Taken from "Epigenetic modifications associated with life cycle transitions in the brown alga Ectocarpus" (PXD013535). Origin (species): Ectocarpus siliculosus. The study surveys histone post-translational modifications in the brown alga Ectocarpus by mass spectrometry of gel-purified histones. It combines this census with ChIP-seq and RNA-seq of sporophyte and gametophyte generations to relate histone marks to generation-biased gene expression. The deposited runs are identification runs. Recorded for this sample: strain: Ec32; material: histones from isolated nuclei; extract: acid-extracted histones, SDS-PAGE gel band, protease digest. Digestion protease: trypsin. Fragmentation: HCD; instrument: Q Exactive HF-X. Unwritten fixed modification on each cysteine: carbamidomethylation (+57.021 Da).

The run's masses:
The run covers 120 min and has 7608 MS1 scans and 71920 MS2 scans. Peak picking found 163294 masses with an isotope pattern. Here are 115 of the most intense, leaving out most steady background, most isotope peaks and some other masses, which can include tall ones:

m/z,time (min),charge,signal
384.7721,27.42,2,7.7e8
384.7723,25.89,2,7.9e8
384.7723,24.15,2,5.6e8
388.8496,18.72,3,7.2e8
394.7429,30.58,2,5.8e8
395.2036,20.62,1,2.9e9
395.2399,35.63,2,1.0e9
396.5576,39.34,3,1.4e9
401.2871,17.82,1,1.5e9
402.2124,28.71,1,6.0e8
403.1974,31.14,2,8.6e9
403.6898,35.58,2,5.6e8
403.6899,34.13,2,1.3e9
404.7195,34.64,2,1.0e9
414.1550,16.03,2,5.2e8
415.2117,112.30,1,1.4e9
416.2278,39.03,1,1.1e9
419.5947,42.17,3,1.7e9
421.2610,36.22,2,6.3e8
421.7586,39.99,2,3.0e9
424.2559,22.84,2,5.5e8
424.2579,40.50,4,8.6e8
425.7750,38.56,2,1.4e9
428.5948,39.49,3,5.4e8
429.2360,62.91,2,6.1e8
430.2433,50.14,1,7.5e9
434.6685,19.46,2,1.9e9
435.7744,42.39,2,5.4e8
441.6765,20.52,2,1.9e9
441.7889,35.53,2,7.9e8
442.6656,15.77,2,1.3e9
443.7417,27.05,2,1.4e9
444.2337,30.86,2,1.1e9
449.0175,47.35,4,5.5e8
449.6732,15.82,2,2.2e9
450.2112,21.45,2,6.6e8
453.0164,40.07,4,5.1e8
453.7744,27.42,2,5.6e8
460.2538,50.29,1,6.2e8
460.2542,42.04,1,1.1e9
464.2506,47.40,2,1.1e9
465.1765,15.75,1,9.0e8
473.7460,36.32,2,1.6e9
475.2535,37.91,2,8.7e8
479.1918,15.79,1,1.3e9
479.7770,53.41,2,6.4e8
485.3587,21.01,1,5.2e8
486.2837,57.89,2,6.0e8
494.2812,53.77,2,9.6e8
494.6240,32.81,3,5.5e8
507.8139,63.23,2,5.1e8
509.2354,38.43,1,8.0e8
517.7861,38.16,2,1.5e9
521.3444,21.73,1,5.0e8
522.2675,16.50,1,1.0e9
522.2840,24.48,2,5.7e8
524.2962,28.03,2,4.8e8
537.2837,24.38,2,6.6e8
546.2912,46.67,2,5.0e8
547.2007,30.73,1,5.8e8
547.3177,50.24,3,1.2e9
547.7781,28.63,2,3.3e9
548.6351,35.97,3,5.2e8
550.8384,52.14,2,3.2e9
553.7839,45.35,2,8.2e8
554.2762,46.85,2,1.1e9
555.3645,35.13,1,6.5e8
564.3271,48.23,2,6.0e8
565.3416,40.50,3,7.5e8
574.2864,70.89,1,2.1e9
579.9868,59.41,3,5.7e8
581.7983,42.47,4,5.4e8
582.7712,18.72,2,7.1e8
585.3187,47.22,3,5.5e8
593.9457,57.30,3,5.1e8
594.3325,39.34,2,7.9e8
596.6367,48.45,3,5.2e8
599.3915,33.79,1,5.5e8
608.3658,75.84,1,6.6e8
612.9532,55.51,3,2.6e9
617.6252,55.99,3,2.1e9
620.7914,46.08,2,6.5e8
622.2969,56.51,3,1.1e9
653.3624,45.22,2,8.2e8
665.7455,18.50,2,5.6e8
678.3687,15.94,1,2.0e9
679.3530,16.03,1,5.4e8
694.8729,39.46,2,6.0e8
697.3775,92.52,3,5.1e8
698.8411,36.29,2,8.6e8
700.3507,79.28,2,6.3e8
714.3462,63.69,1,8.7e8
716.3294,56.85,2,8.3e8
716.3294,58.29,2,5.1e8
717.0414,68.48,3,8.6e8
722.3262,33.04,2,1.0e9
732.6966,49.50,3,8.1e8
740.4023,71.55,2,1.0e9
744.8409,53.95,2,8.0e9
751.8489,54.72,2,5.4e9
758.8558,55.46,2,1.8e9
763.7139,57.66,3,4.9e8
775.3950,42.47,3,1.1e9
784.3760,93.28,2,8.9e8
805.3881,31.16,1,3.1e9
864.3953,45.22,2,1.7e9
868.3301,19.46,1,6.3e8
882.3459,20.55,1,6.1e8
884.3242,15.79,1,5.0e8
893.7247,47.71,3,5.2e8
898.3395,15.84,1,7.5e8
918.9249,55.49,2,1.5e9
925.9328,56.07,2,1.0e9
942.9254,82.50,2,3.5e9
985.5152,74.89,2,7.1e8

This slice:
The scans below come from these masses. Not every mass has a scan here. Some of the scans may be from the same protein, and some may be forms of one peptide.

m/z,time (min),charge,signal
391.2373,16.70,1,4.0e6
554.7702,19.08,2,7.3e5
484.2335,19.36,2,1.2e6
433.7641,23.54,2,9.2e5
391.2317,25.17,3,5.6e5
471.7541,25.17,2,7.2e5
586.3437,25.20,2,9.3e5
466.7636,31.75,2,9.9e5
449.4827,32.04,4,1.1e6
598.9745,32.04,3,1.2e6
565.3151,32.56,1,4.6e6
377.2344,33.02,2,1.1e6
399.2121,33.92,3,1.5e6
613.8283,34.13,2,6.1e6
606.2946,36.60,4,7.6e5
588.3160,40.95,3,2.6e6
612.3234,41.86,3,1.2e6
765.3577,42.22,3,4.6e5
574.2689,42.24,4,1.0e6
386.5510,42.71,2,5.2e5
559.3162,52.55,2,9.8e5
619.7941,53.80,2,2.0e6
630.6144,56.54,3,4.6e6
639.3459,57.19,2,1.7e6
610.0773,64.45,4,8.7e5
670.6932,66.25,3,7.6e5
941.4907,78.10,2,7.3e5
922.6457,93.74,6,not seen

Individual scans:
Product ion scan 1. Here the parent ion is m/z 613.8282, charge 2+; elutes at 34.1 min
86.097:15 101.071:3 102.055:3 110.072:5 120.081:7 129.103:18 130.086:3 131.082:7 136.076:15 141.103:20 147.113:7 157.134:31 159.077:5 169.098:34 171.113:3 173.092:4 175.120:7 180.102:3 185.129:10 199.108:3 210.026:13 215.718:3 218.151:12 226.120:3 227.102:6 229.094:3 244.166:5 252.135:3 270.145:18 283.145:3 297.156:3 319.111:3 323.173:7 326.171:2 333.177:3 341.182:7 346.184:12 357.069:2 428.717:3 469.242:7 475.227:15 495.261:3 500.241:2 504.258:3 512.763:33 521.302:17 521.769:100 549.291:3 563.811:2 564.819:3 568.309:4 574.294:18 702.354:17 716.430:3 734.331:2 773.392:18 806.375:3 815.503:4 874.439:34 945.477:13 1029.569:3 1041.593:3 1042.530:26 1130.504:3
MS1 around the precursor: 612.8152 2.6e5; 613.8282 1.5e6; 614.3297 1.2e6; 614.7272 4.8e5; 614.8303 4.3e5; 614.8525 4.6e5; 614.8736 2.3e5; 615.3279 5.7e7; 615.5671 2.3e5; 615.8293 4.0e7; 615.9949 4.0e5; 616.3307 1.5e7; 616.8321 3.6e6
Peaks accounted for:
- 175.120: y1
- 346.184: y4
- 475.227: y5
- 574.294: y6
- 702.354: y7
- 773.392: y8
- 874.439: y9
- 945.477: y10
- 1042.530: y11
- 521.769: y11^2
- 185.129: b2
- 428.717: y9-H2O^2
- 512.763: y11-H2O^2
- 157.134: a2
- 141.103: internal PA-CO
- 169.098: internal PA
- 173.092: internal AT
- 252.135: internal PAT-H2O
- 270.145: internal PAT
- 341.182: internal PATA
- 469.242: internal PATAQ
- 568.309: internal PATAQV
- 86.097: imm. L/I
- 101.071: imm. Q
- 102.055: imm. E
Candidates:
#1 AIPATAQVEGGGR: very high, 99%

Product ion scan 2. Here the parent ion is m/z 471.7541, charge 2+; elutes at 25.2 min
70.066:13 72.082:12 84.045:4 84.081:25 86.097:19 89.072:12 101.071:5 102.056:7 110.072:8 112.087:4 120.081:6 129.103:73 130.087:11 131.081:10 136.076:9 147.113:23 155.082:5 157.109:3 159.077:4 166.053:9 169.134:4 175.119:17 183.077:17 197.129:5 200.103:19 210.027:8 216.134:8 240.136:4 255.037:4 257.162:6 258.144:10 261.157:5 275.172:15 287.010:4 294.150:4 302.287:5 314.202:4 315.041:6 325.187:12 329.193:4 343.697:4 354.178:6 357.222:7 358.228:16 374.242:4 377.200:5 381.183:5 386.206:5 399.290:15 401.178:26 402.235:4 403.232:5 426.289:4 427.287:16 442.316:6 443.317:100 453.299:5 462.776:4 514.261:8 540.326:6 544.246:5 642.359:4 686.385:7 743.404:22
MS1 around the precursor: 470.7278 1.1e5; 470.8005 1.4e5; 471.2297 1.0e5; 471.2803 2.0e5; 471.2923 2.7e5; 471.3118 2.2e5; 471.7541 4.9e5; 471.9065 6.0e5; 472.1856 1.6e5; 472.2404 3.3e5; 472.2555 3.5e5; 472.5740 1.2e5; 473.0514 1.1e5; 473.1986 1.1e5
Peaks accounted for:
- 175.119: y1
- 403.232: y3
- 686.385: y6
- 343.697: y6^2
- 743.404: y7
- 200.103: b2
- 354.178: b4
- 157.109: y1-H2O
- 386.206: y3-NH3
- 183.077: b2-NH3
- 70.066: imm. P
- 72.082: imm. V
- 84.045: imm. E-H2O
- 101.071: imm. Q
- 102.056: imm. E
- 112.087: imm. R-NH3
Candidates:
#1 AQGPSVVER: very high, 99%

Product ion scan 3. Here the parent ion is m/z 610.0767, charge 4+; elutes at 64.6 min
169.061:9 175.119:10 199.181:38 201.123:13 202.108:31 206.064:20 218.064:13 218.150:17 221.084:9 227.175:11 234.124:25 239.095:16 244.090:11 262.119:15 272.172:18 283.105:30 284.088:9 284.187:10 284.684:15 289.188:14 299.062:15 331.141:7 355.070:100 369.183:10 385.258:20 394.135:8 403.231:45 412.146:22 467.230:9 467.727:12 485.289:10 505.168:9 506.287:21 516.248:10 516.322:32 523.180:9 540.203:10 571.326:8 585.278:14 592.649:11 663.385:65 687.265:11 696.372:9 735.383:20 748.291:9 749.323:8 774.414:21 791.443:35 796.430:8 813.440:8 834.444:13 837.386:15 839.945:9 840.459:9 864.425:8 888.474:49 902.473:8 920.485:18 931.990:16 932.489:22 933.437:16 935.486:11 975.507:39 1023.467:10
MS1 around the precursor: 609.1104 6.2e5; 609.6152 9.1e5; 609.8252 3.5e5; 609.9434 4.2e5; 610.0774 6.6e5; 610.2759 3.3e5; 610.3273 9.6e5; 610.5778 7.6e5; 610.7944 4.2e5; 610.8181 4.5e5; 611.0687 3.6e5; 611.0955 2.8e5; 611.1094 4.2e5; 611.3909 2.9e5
Peaks accounted for:
- 175.119: y1
- 272.172: y2
- 385.258: y3
- 571.326: y5
- 813.440: y7
- 696.372: y12^2
- 796.430: y14^2
- 839.945: y15^2
- 888.474: y16^2
- 592.649: y16^3
- 931.990: y17^2
- 975.507: y18^2
- 227.175: b2
- 199.181: a2
- 932.489: y17^2 iso1
Candidates:
#1 IINFSSPSSLGRHEVELADLPR: very high, 99%

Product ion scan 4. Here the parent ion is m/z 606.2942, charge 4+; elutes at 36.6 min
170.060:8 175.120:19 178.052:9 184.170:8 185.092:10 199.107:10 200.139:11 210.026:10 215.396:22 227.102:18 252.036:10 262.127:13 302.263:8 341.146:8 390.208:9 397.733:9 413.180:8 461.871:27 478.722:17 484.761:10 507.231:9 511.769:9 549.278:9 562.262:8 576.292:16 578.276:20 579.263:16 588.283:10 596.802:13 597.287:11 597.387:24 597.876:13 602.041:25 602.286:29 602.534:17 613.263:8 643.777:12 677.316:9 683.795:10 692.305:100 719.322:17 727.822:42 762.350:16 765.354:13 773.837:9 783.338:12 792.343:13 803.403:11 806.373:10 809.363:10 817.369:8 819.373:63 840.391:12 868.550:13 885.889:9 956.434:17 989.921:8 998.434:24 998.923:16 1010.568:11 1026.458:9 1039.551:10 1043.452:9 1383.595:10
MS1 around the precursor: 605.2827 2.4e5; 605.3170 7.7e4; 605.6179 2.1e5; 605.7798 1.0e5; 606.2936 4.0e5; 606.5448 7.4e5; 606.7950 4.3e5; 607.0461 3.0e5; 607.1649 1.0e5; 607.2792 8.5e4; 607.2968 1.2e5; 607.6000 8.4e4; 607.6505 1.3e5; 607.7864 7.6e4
Peaks accounted for:
- 175.120: y1
- 390.208: y3
- 576.292: y4
- 762.350: y6
- 819.373: y7
- 956.434: y8
- 478.722: y8^2
- 1043.452: y9
- 579.263: y10^2
- 643.777: y11^2
- 1383.595: y12
- 692.305: y12^2
- 461.871: y12^3
- 727.822: y13^2
- 792.343: y14^2
- 998.434: y17^2
- 765.354: y20^3
- 484.761: b8^2
- 1039.551: b9
- 683.795: y12-NH3^2
- 783.338: y14-H2O^2
- 989.921: y17-NH3^2
- 511.769: b9-NH3^2
- 602.041: precursor-NH3^4
- 199.107: internal PE-CO
- 227.102: internal PE
- 341.146: internal PEN
- 413.180: internal PEW
- 613.263: internal PEWEA
- 602.286: precursor-NH3^4 iso1
- 602.534: precursor-NH3^4 iso2
Candidates:
#1 KGIKPEWEAPENSHGGEWQSR: very high, 99%

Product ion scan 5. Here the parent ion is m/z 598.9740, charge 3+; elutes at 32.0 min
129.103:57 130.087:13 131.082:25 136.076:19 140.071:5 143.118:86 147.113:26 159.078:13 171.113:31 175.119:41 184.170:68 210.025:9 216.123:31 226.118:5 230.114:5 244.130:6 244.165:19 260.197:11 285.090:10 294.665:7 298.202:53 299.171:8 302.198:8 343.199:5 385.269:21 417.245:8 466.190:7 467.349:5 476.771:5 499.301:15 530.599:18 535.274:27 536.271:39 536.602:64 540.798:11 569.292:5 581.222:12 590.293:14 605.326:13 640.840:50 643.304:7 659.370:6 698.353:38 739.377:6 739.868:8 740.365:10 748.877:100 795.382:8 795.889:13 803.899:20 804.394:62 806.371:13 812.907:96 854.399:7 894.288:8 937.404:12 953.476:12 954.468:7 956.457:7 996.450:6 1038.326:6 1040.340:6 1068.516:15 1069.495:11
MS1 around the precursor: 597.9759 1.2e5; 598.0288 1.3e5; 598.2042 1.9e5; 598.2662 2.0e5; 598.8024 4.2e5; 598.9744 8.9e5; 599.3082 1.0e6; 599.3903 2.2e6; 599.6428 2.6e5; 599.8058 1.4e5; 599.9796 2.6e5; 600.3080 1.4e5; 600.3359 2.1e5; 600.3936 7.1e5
Peaks accounted for:
- 175.119: y1
- 417.245: y3
- 659.370: y5
- 476.771: y7^2
- 540.798: y8^2
- 605.326: y9^2
- 640.840: y10^2
- 698.353: y11^2
- 748.877: y12^2
- 812.907: y13^2
- 171.113: b2
- 299.171: b3
- 739.868: y12-H2O^2
- 740.365: y12-NH3^2
- 803.899: y13-H2O^2
- 804.394: y13-NH3^2
- 143.118: a2
- 230.114: internal QT
Candidates:
#1 AVQTDAEQHRLELER: very high, 99%
Likely also present: KDVDNAYMIK (2+), giving y1 147.113, b2 244.130, y2 260.197, b3 343.199, b6 643.304, y6 739.377, b7 806.371, b8 937.404, y8 953.476

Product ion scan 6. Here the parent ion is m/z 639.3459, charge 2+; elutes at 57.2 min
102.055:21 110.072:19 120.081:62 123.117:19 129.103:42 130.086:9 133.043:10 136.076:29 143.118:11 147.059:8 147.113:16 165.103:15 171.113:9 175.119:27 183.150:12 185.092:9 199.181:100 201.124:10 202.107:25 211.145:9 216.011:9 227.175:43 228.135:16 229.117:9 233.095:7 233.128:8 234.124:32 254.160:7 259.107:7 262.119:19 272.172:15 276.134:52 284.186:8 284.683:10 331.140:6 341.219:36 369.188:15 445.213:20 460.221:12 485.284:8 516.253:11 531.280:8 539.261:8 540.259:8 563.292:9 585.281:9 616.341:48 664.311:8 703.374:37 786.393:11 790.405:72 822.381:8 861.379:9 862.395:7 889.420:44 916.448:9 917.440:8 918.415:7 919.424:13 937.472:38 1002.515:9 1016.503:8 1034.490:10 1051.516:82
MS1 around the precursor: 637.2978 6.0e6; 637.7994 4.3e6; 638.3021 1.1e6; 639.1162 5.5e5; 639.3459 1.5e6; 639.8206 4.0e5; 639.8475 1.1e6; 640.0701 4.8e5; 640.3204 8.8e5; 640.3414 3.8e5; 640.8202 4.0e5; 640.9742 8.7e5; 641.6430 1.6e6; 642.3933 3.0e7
Peaks accounted for:
- 175.119: y1
- 616.341: y6
- 703.374: y7
- 790.405: y8
- 937.472: y9
- 1051.516: y10
- 227.175: b2
- 341.219: b3
- 1034.490: y10-NH3
- 916.448: b9-NH3
- 199.181: a2
- 143.118: internal LG-CO
- 171.113: internal LG
- 185.092: internal SP
- 201.124: internal SL
- 228.135: internal IN
- 234.124: internal NF-CO
- 262.119: internal NF
- 120.081: imm. F
Candidates:
#1 IINFSSPSSLGR: very high, 99%

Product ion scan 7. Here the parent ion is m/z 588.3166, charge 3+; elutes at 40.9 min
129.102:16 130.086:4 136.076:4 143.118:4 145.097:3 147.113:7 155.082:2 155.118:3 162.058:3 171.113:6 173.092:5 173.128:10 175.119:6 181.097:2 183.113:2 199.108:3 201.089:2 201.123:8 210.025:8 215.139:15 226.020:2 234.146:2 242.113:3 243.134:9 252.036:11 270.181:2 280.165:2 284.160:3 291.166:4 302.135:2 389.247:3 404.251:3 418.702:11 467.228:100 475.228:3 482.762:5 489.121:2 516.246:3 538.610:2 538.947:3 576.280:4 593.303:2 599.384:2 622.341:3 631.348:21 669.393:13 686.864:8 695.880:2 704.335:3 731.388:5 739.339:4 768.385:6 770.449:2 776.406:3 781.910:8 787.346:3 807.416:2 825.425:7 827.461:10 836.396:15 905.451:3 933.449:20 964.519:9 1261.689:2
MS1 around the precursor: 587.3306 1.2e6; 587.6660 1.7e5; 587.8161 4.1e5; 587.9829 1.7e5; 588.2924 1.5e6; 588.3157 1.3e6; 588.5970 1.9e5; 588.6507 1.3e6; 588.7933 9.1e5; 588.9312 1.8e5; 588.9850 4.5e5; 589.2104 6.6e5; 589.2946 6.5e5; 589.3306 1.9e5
Peaks accounted for:
- 147.113: y1
- 234.146: y2
- 291.166: y3
- 404.251: y4
- 669.393: y7
- 827.461: y9
- 964.519: y10
- 482.762: y10^2
- 1261.689: y13
- 631.348: y13^2
- 731.388: y15^2
- 781.910: y16^2
- 825.425: y17^2
- 201.123: b2
- 129.102: y1-H2O
- 130.086: y1-NH3
- 622.341: y13-H2O^2
- 686.864: y14-H2O^2
- 183.113: b2-H2O
- 284.160: b3-H2O
- 173.128: a2
- 302.135: internal TAE
- 593.303: internal PTVHGT
Candidates:
#1 LSTAEPTVHGTPPALGSK: very high, 99%

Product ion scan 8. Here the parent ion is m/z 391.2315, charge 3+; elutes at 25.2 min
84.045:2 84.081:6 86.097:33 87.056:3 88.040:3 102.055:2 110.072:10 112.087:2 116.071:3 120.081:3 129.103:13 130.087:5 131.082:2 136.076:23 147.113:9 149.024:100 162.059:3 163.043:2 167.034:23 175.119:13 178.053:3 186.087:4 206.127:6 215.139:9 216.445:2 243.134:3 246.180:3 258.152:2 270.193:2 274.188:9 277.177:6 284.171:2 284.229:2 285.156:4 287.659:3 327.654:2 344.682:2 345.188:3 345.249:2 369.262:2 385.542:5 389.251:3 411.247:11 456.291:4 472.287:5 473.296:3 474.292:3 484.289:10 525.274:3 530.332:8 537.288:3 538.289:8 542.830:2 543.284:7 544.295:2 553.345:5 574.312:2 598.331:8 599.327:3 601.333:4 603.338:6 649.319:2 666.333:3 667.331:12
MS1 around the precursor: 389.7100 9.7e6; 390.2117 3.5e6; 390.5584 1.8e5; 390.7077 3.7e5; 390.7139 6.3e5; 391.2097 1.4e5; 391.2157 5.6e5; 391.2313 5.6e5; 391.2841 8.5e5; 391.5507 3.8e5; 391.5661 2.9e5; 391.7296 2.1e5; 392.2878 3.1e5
Peaks accounted for:
- 147.113: y1
- 246.180: y2
- 345.249: y3
- 530.332: y5
- 542.830: y10^2
- 345.188: b3
- 543.284: b5
- 129.103: y1-H2O
- 130.087: y1-NH3
- 525.274: b5-H2O
- 84.045: imm. Q-NH3
- 84.081: imm. K-NH3
- 112.087: imm. R-NH3
Candidates:
#1 STRPTVGQVVK: high, 90%
Likely also present: RLVDNYHVR (3+), giving y1 175.119, b2 270.193, y2 274.188, b3 369.262, y3 411.247, b4 484.289, y4 574.312, b5 598.331

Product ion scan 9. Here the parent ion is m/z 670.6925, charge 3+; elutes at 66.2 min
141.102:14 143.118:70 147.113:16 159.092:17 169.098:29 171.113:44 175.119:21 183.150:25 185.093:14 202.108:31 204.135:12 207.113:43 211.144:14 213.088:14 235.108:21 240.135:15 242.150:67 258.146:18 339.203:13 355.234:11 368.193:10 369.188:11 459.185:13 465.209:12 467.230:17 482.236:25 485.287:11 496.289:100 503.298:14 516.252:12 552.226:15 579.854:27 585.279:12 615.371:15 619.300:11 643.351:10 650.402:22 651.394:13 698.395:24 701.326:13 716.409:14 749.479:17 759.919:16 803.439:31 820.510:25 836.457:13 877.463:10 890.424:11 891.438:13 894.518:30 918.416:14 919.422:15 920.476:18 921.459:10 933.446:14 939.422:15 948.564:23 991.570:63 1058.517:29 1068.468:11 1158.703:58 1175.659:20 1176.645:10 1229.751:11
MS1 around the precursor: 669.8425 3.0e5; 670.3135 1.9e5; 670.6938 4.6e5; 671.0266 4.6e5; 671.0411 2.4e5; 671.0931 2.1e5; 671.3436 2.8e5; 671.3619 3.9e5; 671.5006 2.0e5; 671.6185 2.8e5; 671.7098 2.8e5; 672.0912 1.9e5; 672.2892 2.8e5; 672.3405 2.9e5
Peaks accounted for:
- 147.113: y1
- 650.402: y5
- 749.479: y6
- 820.510: y7
- 948.564: y8
- 1158.703: y10
- 579.854: y10^2
- 1229.751: y11
- 615.371: y11^2
- 716.409: y13^2
- 759.919: y14^2
- 803.439: y15^2
- 920.476: y17^2
- 171.113: b2
- 258.146: b3
- 240.135: b3-H2O
- 143.118: a2
- 339.203: internal PIQ
Candidates:
#1 AVSFSSSDAPIQAVTVFRK: very high, 99%

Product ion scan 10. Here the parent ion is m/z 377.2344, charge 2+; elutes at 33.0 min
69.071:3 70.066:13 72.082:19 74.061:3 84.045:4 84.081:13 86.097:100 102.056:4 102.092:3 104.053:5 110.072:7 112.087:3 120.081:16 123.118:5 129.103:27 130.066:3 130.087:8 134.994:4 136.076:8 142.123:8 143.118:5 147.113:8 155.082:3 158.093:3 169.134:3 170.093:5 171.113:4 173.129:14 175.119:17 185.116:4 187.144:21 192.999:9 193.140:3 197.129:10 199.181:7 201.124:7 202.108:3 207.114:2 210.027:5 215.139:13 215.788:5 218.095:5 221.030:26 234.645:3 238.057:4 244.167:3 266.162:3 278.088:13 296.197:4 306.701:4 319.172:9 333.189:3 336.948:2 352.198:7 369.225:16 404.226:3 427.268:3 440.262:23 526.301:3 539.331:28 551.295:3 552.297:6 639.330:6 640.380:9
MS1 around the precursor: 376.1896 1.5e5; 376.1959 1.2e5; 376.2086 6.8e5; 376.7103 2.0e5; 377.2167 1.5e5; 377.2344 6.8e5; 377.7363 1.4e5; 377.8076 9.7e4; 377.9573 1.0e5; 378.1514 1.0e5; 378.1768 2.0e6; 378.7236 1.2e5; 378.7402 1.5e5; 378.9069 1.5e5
Peaks accounted for:
- 175.119: y1
- 369.225: y3
- 440.262: y4
- 539.331: y5
- 640.380: y6
- 215.139: b2
- 158.093: y1-NH3
- 352.198: y3-NH3
- 197.129: b2-H2O
- 296.197: b3-H2O
- 187.144: a2
- 143.118: internal VA-CO
- 171.113: internal VA
- 173.129: internal TV-CO
- 201.124: internal TV
- 70.066: imm. P
- 72.082: imm. V
- 74.061: imm. T
- 86.097: imm. L/I
- 112.087: imm. R-NH3
Candidates:
#1 ITVAPPR: very high, 99%

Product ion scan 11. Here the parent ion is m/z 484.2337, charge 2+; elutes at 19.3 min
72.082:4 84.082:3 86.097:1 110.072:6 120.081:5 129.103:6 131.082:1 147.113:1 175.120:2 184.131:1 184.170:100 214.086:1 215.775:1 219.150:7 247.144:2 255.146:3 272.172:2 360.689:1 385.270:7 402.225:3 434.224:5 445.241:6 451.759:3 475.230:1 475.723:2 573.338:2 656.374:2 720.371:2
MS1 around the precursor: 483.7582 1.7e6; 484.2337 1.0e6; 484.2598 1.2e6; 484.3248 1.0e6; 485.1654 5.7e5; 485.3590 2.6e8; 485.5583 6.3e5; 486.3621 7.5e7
Peaks accounted for: nothing assigned
Candidates: not identified

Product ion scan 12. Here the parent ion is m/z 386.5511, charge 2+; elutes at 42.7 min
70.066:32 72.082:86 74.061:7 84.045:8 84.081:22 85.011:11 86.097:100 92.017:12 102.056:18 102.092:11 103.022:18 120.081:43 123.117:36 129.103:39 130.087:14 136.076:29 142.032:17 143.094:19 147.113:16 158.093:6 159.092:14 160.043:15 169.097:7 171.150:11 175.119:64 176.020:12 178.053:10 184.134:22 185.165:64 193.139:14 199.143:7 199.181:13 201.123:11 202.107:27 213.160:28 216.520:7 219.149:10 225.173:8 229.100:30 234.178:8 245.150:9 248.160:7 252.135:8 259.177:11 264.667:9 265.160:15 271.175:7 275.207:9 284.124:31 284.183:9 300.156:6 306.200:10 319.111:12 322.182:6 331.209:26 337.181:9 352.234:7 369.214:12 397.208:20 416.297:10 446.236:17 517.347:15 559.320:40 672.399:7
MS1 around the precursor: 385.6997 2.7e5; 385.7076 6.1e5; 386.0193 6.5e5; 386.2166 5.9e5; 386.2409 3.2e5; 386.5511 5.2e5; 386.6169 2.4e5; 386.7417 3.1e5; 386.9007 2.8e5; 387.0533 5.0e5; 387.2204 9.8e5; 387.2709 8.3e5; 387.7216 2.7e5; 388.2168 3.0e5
Peaks accounted for: nothing assigned
Candidates: none found

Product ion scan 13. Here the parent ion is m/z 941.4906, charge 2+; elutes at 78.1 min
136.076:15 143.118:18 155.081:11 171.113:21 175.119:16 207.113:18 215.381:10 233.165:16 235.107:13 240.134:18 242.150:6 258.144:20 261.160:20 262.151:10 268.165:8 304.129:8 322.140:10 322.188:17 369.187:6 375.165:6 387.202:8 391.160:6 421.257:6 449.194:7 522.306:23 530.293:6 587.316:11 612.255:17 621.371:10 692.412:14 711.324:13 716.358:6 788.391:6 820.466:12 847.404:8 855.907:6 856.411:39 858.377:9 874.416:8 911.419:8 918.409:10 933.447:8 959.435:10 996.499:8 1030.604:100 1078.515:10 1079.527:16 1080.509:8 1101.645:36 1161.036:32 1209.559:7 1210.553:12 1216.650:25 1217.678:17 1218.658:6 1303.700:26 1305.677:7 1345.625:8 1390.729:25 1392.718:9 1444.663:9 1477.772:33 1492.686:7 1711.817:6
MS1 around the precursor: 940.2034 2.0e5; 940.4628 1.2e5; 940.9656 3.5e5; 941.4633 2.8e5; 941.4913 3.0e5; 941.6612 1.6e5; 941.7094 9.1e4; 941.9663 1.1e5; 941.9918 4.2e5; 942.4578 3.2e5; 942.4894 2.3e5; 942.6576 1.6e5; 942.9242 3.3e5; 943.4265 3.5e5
Against scan 9, the neutral mass is about 128.09 Da lighter. Shared peaks include scan 9's b2 and b3. Shifted by that mass: that scan's y5 to 522.306 (y4 here), y7 to 692.412 (y6 here), y8 to 820.466 (y7 here), y10 to 1030.604 (y9 here), y11 to 1101.645 (y10 here).
Peaks accounted for:
- 175.119: y1
- 322.188: y2
- 421.257: y3
- 522.306: y4
- 621.371: y5
- 692.412: y6
- 820.466: y7
- 1030.604: y9
- 1101.645: y10
- 1303.700: y12
- 1390.729: y13
- 1477.772: y14
- 171.113: b2
- 258.144: b3
- 240.134: b3-H2O
- 387.202: b4-H2O
- 143.118: a2
- 207.113: internal SF-CO
- 235.107: internal SF
- 242.150: internal IQ
- 304.129: internal SFS-H2O
- 322.140: internal SFS
Candidates:
#1 AVSFSSSDAPIQAVTVFR: very high, 99%

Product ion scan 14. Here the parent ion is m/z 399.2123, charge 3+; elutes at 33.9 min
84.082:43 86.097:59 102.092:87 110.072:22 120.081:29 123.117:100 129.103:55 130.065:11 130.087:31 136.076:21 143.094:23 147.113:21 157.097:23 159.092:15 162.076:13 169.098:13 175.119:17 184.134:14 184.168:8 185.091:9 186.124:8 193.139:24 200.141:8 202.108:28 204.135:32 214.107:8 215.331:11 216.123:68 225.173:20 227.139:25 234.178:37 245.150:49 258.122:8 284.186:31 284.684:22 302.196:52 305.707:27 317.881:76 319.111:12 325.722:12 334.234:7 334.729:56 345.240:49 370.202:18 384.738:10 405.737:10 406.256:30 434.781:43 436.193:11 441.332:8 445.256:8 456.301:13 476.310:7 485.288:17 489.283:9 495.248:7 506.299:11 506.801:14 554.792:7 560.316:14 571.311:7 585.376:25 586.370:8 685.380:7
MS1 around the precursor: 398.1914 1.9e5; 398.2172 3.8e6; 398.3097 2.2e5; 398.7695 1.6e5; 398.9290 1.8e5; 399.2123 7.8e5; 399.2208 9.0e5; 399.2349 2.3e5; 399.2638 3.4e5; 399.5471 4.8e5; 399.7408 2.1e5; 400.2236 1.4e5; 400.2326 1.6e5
Peaks accounted for:
- 147.113: y1
- 204.135: y2
- 489.283: y4
- 560.316: y5
- 405.737: y7^2
- 554.792: y10^2
- 370.202: y10^3
- 185.091: b2
- 129.103: y1-H2O
- 130.087: y1-NH3
- 186.124: y2-H2O
- 157.097: a2
- 84.082: imm. K-NH3
- 86.097: imm. L/I
- 110.072: imm. H
- 159.092: imm. W
Candidates:
#1 SPSNHLAWVGK: very high, 99%

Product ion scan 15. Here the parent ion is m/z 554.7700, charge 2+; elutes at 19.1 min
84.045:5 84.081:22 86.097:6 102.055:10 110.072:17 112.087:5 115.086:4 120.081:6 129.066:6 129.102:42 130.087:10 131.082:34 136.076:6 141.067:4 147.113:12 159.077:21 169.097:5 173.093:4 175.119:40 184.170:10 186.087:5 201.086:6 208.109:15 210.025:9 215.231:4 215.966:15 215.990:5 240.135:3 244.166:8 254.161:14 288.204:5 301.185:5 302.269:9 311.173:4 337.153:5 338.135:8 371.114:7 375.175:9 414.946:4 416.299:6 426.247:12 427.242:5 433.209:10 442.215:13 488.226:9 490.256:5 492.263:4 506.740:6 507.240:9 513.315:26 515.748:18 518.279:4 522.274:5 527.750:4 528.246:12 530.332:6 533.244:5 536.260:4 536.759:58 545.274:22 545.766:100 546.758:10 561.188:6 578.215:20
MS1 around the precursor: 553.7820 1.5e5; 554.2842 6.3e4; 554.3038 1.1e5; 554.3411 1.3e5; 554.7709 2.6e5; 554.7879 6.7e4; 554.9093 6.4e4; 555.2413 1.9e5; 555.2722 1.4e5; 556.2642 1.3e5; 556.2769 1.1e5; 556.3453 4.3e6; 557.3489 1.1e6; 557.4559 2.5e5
Peaks accounted for: nothing assigned
Candidates: not identified

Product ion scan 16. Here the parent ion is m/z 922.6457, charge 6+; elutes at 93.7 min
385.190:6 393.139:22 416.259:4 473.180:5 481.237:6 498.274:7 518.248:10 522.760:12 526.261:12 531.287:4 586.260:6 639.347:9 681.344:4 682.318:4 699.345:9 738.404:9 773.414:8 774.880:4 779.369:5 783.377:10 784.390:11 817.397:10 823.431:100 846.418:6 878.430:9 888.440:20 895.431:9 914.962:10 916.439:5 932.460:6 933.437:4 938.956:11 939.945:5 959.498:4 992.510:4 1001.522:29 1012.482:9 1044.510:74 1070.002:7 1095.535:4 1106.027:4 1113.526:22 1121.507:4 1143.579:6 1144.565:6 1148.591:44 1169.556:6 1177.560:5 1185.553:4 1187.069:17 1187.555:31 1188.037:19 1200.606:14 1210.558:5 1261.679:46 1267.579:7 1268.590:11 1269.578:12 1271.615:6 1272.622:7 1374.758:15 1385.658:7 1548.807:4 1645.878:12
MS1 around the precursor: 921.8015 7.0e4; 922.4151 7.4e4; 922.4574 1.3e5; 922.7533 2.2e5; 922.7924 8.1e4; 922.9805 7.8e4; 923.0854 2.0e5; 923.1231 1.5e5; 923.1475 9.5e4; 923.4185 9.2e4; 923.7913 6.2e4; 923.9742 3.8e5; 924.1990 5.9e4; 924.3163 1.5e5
Peaks accounted for: nothing assigned
Candidates: not identified
A peptide near this m/z would explain some peaks: SPQNVLVNNEDGLNAGVPYSFFLDR (3+), giving b5 526.261, b6 639.347, y8 1044.510, y9 1143.579, y10 1200.606

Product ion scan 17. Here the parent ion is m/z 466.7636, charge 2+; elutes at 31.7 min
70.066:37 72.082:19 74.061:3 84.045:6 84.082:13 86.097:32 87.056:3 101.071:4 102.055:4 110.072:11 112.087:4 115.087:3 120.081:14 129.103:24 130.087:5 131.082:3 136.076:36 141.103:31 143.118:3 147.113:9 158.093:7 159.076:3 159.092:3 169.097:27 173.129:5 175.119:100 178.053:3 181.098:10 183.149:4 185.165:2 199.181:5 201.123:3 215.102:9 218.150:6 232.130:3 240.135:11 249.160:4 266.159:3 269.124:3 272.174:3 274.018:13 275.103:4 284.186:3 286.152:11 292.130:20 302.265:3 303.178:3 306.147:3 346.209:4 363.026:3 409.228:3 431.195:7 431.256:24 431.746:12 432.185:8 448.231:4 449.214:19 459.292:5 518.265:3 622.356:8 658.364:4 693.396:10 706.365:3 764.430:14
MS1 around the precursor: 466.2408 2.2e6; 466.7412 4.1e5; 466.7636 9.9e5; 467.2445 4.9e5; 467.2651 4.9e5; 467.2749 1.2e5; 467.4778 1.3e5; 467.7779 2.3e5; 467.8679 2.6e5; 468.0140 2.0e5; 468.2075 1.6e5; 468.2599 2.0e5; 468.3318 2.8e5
Peaks accounted for:
- 147.113: y1
- 218.150: y2
- 346.209: y3
- 459.292: y4
- 622.356: y5
- 693.396: y6
- 764.430: y7
- 169.097: b2
- 240.135: b3
- 129.103: y1-H2O
- 130.087: y1-NH3
- 201.123: y2-NH3
- 141.103: a2
- 306.147: internal AAY
- 70.066: imm. P
- 84.045: imm. Q-NH3
- 84.082: imm. K-NH3
- 86.097: imm. L/I
- 101.071: imm. Q
- 136.076: imm. Y
Candidates:
#1 APAAYLQAK: very high, 99%

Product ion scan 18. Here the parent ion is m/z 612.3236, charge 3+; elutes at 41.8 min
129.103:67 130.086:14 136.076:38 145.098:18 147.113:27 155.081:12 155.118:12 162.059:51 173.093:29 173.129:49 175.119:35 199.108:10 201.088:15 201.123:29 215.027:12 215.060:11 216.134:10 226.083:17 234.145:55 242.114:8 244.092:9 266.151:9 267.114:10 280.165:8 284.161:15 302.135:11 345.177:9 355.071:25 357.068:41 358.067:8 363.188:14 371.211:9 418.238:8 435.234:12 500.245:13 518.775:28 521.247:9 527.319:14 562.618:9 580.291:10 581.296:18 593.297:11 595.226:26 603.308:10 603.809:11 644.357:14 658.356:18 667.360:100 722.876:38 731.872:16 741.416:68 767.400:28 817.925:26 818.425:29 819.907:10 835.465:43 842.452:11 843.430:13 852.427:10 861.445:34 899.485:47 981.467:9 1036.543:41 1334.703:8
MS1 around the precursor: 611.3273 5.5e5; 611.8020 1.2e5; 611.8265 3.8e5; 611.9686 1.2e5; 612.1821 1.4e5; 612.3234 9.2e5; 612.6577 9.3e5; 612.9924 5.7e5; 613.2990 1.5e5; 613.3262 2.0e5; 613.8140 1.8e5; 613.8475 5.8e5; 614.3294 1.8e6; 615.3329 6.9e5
Peaks accounted for:
- 147.113: y1
- 234.145: y2
- 363.188: y3
- 644.357: y6
- 741.416: y7
- 371.211: y7^2
- 899.485: y9
- 1036.543: y10
- 518.775: y10^2
- 667.360: y13^2
- 767.400: y15^2
- 817.925: y16^2
- 861.445: y17^2
- 201.123: b2
- 129.103: y1-H2O
- 130.086: y1-NH3
- 216.134: y2-H2O
- 345.177: y3-H2O
- 173.093: y3-H2O^2
- 658.356: y13-H2O^2
- 722.876: y14-H2O^2
- 852.427: y17-H2O^2
- 284.161: b3-H2O
- 581.296: b6-H2O
- 173.129: a2
- 199.108: internal PT
- 201.088: internal AE
- 266.151: internal PPA
- 302.135: internal TAE
- 435.234: internal PTVH
- 818.425: y16^2 iso1
Candidates:
#1 LSTAEPTVHGTPPALESK: very high, 99%

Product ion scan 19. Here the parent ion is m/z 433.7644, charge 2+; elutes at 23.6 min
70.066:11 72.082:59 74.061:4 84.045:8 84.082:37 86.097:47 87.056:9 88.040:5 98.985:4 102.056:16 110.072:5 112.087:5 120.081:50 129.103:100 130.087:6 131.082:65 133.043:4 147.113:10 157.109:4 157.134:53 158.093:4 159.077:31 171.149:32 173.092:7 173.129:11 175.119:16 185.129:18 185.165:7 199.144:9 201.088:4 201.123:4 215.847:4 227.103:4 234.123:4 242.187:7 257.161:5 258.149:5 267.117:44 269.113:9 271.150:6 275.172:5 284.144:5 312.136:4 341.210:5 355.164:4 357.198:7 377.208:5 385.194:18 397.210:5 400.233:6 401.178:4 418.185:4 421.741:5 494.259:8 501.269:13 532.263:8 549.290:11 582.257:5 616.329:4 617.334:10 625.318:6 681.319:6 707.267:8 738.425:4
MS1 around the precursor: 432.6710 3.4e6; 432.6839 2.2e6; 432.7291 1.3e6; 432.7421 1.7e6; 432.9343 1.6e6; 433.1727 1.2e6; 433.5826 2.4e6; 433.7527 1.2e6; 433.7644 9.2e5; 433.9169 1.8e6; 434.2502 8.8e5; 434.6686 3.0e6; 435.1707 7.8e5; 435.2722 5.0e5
Peaks accounted for:
- 175.119: y1
- 400.233: y4
- 257.161: y5^2
- 341.210: y7^2
- 738.425: y8
- 157.109: y1-H2O
- 158.093: y1-NH3
- 70.066: imm. P
- 84.082: imm. K-NH3
- 86.097: imm. L/I
- 112.087: imm. R-NH3
Candidates:
#1 KGPALPGAR: moderate, 70%

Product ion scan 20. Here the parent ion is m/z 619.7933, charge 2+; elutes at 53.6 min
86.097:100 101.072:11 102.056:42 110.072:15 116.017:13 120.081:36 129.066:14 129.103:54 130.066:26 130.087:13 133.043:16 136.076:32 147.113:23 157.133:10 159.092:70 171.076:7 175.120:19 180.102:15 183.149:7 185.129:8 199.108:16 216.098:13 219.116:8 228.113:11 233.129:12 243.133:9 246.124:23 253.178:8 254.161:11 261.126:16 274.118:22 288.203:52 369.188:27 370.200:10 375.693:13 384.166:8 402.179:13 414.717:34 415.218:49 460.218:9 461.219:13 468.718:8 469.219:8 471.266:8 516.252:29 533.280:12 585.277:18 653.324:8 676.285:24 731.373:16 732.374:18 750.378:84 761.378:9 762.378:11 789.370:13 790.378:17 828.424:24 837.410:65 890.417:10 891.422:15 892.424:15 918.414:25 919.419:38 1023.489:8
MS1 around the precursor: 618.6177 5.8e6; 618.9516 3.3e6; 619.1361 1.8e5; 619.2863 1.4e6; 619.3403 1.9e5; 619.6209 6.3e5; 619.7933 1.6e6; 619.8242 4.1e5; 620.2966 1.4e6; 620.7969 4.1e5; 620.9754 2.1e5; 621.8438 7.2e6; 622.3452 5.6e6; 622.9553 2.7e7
Peaks accounted for:
- 175.120: y1
- 288.203: y2
- 653.324: y5
- 750.378: y6
- 375.693: y6^2
- 837.410: y7
- 1023.489: y8
- 129.066: b2
- 216.098: b3
- 402.179: b4
- 732.374: y6-H2O
- 384.166: b4-H2O
- 101.072: a2
- 86.097: imm. L/I
- 136.076: imm. Y
- 159.092: imm. W
Candidates:
#1 GASWSPSYDLR: very high, 99%

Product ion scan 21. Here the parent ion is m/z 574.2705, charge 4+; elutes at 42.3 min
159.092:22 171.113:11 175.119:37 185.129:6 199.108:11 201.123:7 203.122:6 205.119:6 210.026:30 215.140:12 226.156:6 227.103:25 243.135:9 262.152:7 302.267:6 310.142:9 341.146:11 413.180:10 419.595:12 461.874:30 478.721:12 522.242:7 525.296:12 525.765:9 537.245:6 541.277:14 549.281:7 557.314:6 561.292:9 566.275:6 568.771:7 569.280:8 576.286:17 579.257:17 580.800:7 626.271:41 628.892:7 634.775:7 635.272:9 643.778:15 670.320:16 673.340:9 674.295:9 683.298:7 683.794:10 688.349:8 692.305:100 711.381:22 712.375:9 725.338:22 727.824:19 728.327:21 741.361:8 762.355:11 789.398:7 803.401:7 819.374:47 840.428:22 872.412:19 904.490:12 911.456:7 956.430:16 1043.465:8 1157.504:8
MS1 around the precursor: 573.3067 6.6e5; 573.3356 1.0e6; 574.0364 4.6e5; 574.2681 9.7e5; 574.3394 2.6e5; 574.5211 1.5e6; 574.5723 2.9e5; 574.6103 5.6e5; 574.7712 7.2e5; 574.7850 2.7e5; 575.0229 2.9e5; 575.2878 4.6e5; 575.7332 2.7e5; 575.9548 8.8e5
Relative to scan 4, the neutral mass is about 128.09 Da lighter. Recurring here: scan 4's y8, y8^2, y9, y10^2, y11^2, y12^2, y12^3 and y13^2. Shifted by that mass: that scan's b9 to 911.456 (b8 here).
Peaks accounted for:
- 175.119: y1
- 262.152: y2
- 576.286: y4
- 762.355: y6
- 819.374: y7
- 956.430: y8
- 478.721: y8^2
- 1043.465: y9
- 522.242: y9^2
- 1157.504: y10
- 579.257: y10^2
- 643.778: y11^2
- 692.305: y12^2
- 461.874: y12^3
- 727.824: y13^2
- 171.113: b2
- 525.296: b5
- 711.381: b6
- 840.428: b7
- 911.456: b8
- 569.280: b10^2
- 634.775: y11-H2O^2
- 635.272: y11-NH3^2
- 683.298: y12-H2O^2
- 683.794: y12-NH3^2
- 199.108: internal PE-CO
- 226.156: internal KP
- 227.103: internal PE
- 341.146: internal PEN
- 413.180: internal PEW
- 541.277: internal KPEW
- 159.092: imm. W
- 728.327: y13^2 iso1
Candidates:
#1 GIKPEWEAPENSHGGEWQSR: very high, 99%

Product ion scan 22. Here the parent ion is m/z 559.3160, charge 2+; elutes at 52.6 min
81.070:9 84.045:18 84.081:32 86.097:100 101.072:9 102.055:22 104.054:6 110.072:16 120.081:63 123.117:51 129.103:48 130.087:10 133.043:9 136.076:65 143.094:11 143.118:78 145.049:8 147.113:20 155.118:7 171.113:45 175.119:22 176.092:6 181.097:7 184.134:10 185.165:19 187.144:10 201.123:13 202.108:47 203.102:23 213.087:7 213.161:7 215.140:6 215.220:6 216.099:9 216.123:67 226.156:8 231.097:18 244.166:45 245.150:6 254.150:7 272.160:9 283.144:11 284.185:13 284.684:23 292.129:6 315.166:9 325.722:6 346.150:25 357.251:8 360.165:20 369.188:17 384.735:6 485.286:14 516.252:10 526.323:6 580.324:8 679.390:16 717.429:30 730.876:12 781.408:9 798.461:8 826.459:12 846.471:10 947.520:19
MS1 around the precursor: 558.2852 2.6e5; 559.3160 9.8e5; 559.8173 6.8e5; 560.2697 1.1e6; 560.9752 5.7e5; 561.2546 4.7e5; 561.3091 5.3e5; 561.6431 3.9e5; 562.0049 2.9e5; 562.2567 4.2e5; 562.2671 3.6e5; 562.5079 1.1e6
Peaks accounted for:
- 147.113: y1
- 244.166: y2
- 357.251: y3
- 717.429: y7
- 846.471: y8
- 947.520: y9
- 171.113: b2
- 272.160: b3
- 129.103: y1-H2O
- 130.087: y1-NH3
- 226.156: y2-H2O
- 254.150: b3-H2O
- 143.118: a2
- 84.045: imm. E-H2O
- 84.081: imm. K-NH3
- 86.097: imm. L/I
- 102.055: imm. E
- 120.081: imm. F
Candidates:
#1 AVTEGGVFLPK: very high, 99%

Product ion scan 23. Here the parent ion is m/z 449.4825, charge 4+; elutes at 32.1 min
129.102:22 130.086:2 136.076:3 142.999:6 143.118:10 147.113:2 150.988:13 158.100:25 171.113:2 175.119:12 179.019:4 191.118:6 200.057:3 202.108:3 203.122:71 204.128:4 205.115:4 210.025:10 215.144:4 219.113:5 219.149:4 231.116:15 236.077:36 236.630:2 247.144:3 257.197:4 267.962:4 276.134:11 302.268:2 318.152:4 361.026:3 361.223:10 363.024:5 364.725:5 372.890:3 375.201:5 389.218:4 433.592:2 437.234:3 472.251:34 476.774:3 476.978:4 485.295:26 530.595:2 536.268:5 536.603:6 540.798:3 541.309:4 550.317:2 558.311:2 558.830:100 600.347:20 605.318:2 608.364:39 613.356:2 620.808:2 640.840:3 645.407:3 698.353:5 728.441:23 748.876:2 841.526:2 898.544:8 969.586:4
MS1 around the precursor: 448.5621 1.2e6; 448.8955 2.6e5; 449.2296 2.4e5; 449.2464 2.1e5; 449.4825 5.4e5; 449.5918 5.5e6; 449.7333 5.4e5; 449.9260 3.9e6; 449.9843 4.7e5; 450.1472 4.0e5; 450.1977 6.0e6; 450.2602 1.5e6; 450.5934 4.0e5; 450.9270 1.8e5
The same neutral mass as scan 5, at another charge and at about the same time. Shared peaks include scan 5's b2, y1, y7^2, y8^2, y9^2, y10^2, y11^2 and y12^2.
Peaks accounted for:
- 175.119: y1
- 476.774: y7^2
- 540.798: y8^2
- 605.318: y9^2
- 640.840: y10^2
- 698.353: y11^2
- 748.876: y12^2
- 171.113: b2
- 143.118: a2
Candidates:
#1 AVQTDAEQHRLELER: high, 90%
Likely also present: MVFAGIKKPAER (3+), giving b2 231.116, y3 375.201, y4 472.251, y5 600.347, y6 728.441, y7 841.526, y8 898.544, y9 969.586

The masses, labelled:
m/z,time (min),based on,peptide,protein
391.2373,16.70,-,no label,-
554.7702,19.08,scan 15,no label,-
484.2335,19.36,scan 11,no label,-
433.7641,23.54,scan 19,KGPALPGAR (uncertain),"Transcription antitermination protein (D7FH57), if the peptide is right"
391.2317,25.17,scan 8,STRPTVGQVVK,CPN
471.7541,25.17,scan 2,AQGPSVVER,Transcription antitermination protein (D7FH57)
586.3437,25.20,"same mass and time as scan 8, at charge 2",STRPTVGQVVK,CPN
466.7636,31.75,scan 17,APAAYLQAK,DUF4139 domain-containing protein (D8LRN7)
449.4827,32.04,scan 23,AVQTDAEQHRLELER,DUF4139 domain-containing protein (D8LRN7)
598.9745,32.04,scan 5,AVQTDAEQHRLELER,DUF4139 domain-containing protein (D8LRN7)
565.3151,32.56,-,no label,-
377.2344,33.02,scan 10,ITVAPPR,DUF4139 domain-containing protein (D8LRN7)
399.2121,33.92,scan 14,SPSNHLAWVGK,DUF4139 domain-containing protein (D8LRN7)
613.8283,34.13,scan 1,AIPATAQVEGGGR,DUF4139 domain-containing protein (D8LRN7)
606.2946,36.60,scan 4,KGIKPEWEAPENSHGGEWQSR,EIF4E-like1
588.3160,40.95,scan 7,LSTAEPTVHGTPPALGSK,DUF4139 domain-containing protein (D8LRN7)
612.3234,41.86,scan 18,LSTAEPTVHGTPPALESK,a variant or close relative of DUF4139 domain-containing protein (D8LRN7)
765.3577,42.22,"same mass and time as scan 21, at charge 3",GIKPEWEAPENSHGGEWQSR,EIF4E-like1
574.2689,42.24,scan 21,GIKPEWEAPENSHGGEWQSR,EIF4E-like1
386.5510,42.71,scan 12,no label,-
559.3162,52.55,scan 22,AVTEGGVFLPK,CPN
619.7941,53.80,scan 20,GASWSPSYDLR,DUF4139 domain-containing protein (D8LRN7)
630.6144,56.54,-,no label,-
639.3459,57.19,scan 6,IINFSSPSSLGR,DUF4139 domain-containing protein (D8LRN7)
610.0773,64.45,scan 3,IINFSSPSSLGRHEVELADLPR,DUF4139 domain-containing protein (D8LRN7)
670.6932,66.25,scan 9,AVSFSSSDAPIQAVTVFRK,DUF4139 domain-containing protein (D8LRN7)
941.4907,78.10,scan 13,AVSFSSSDAPIQAVTVFR,DUF4139 domain-containing protein (D8LRN7)
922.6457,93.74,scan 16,no label,-

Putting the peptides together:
- Scans 1, 3, 5, 6, 7, 9, 10, 13, 14, 17, 18, 20 and 23: 12 peptides of DUF4139 domain-containing protein (Esi_0069_0070, D8LRN7) or of its close relatives.
- Scans 4 and 21: 2 peptides of Eukaryotic translation initiation factor 4E-like 1 (EIF4E-like1, D8LTT3). These scans cover residues 82-102 of its 194 residues.
- Scans 8 and 22: 2 peptides of 20 kDa chaperonin, chloroplastic (CPN, D7G2W2). These scans cover residues 102-112 and 222-232 of its 289 residues.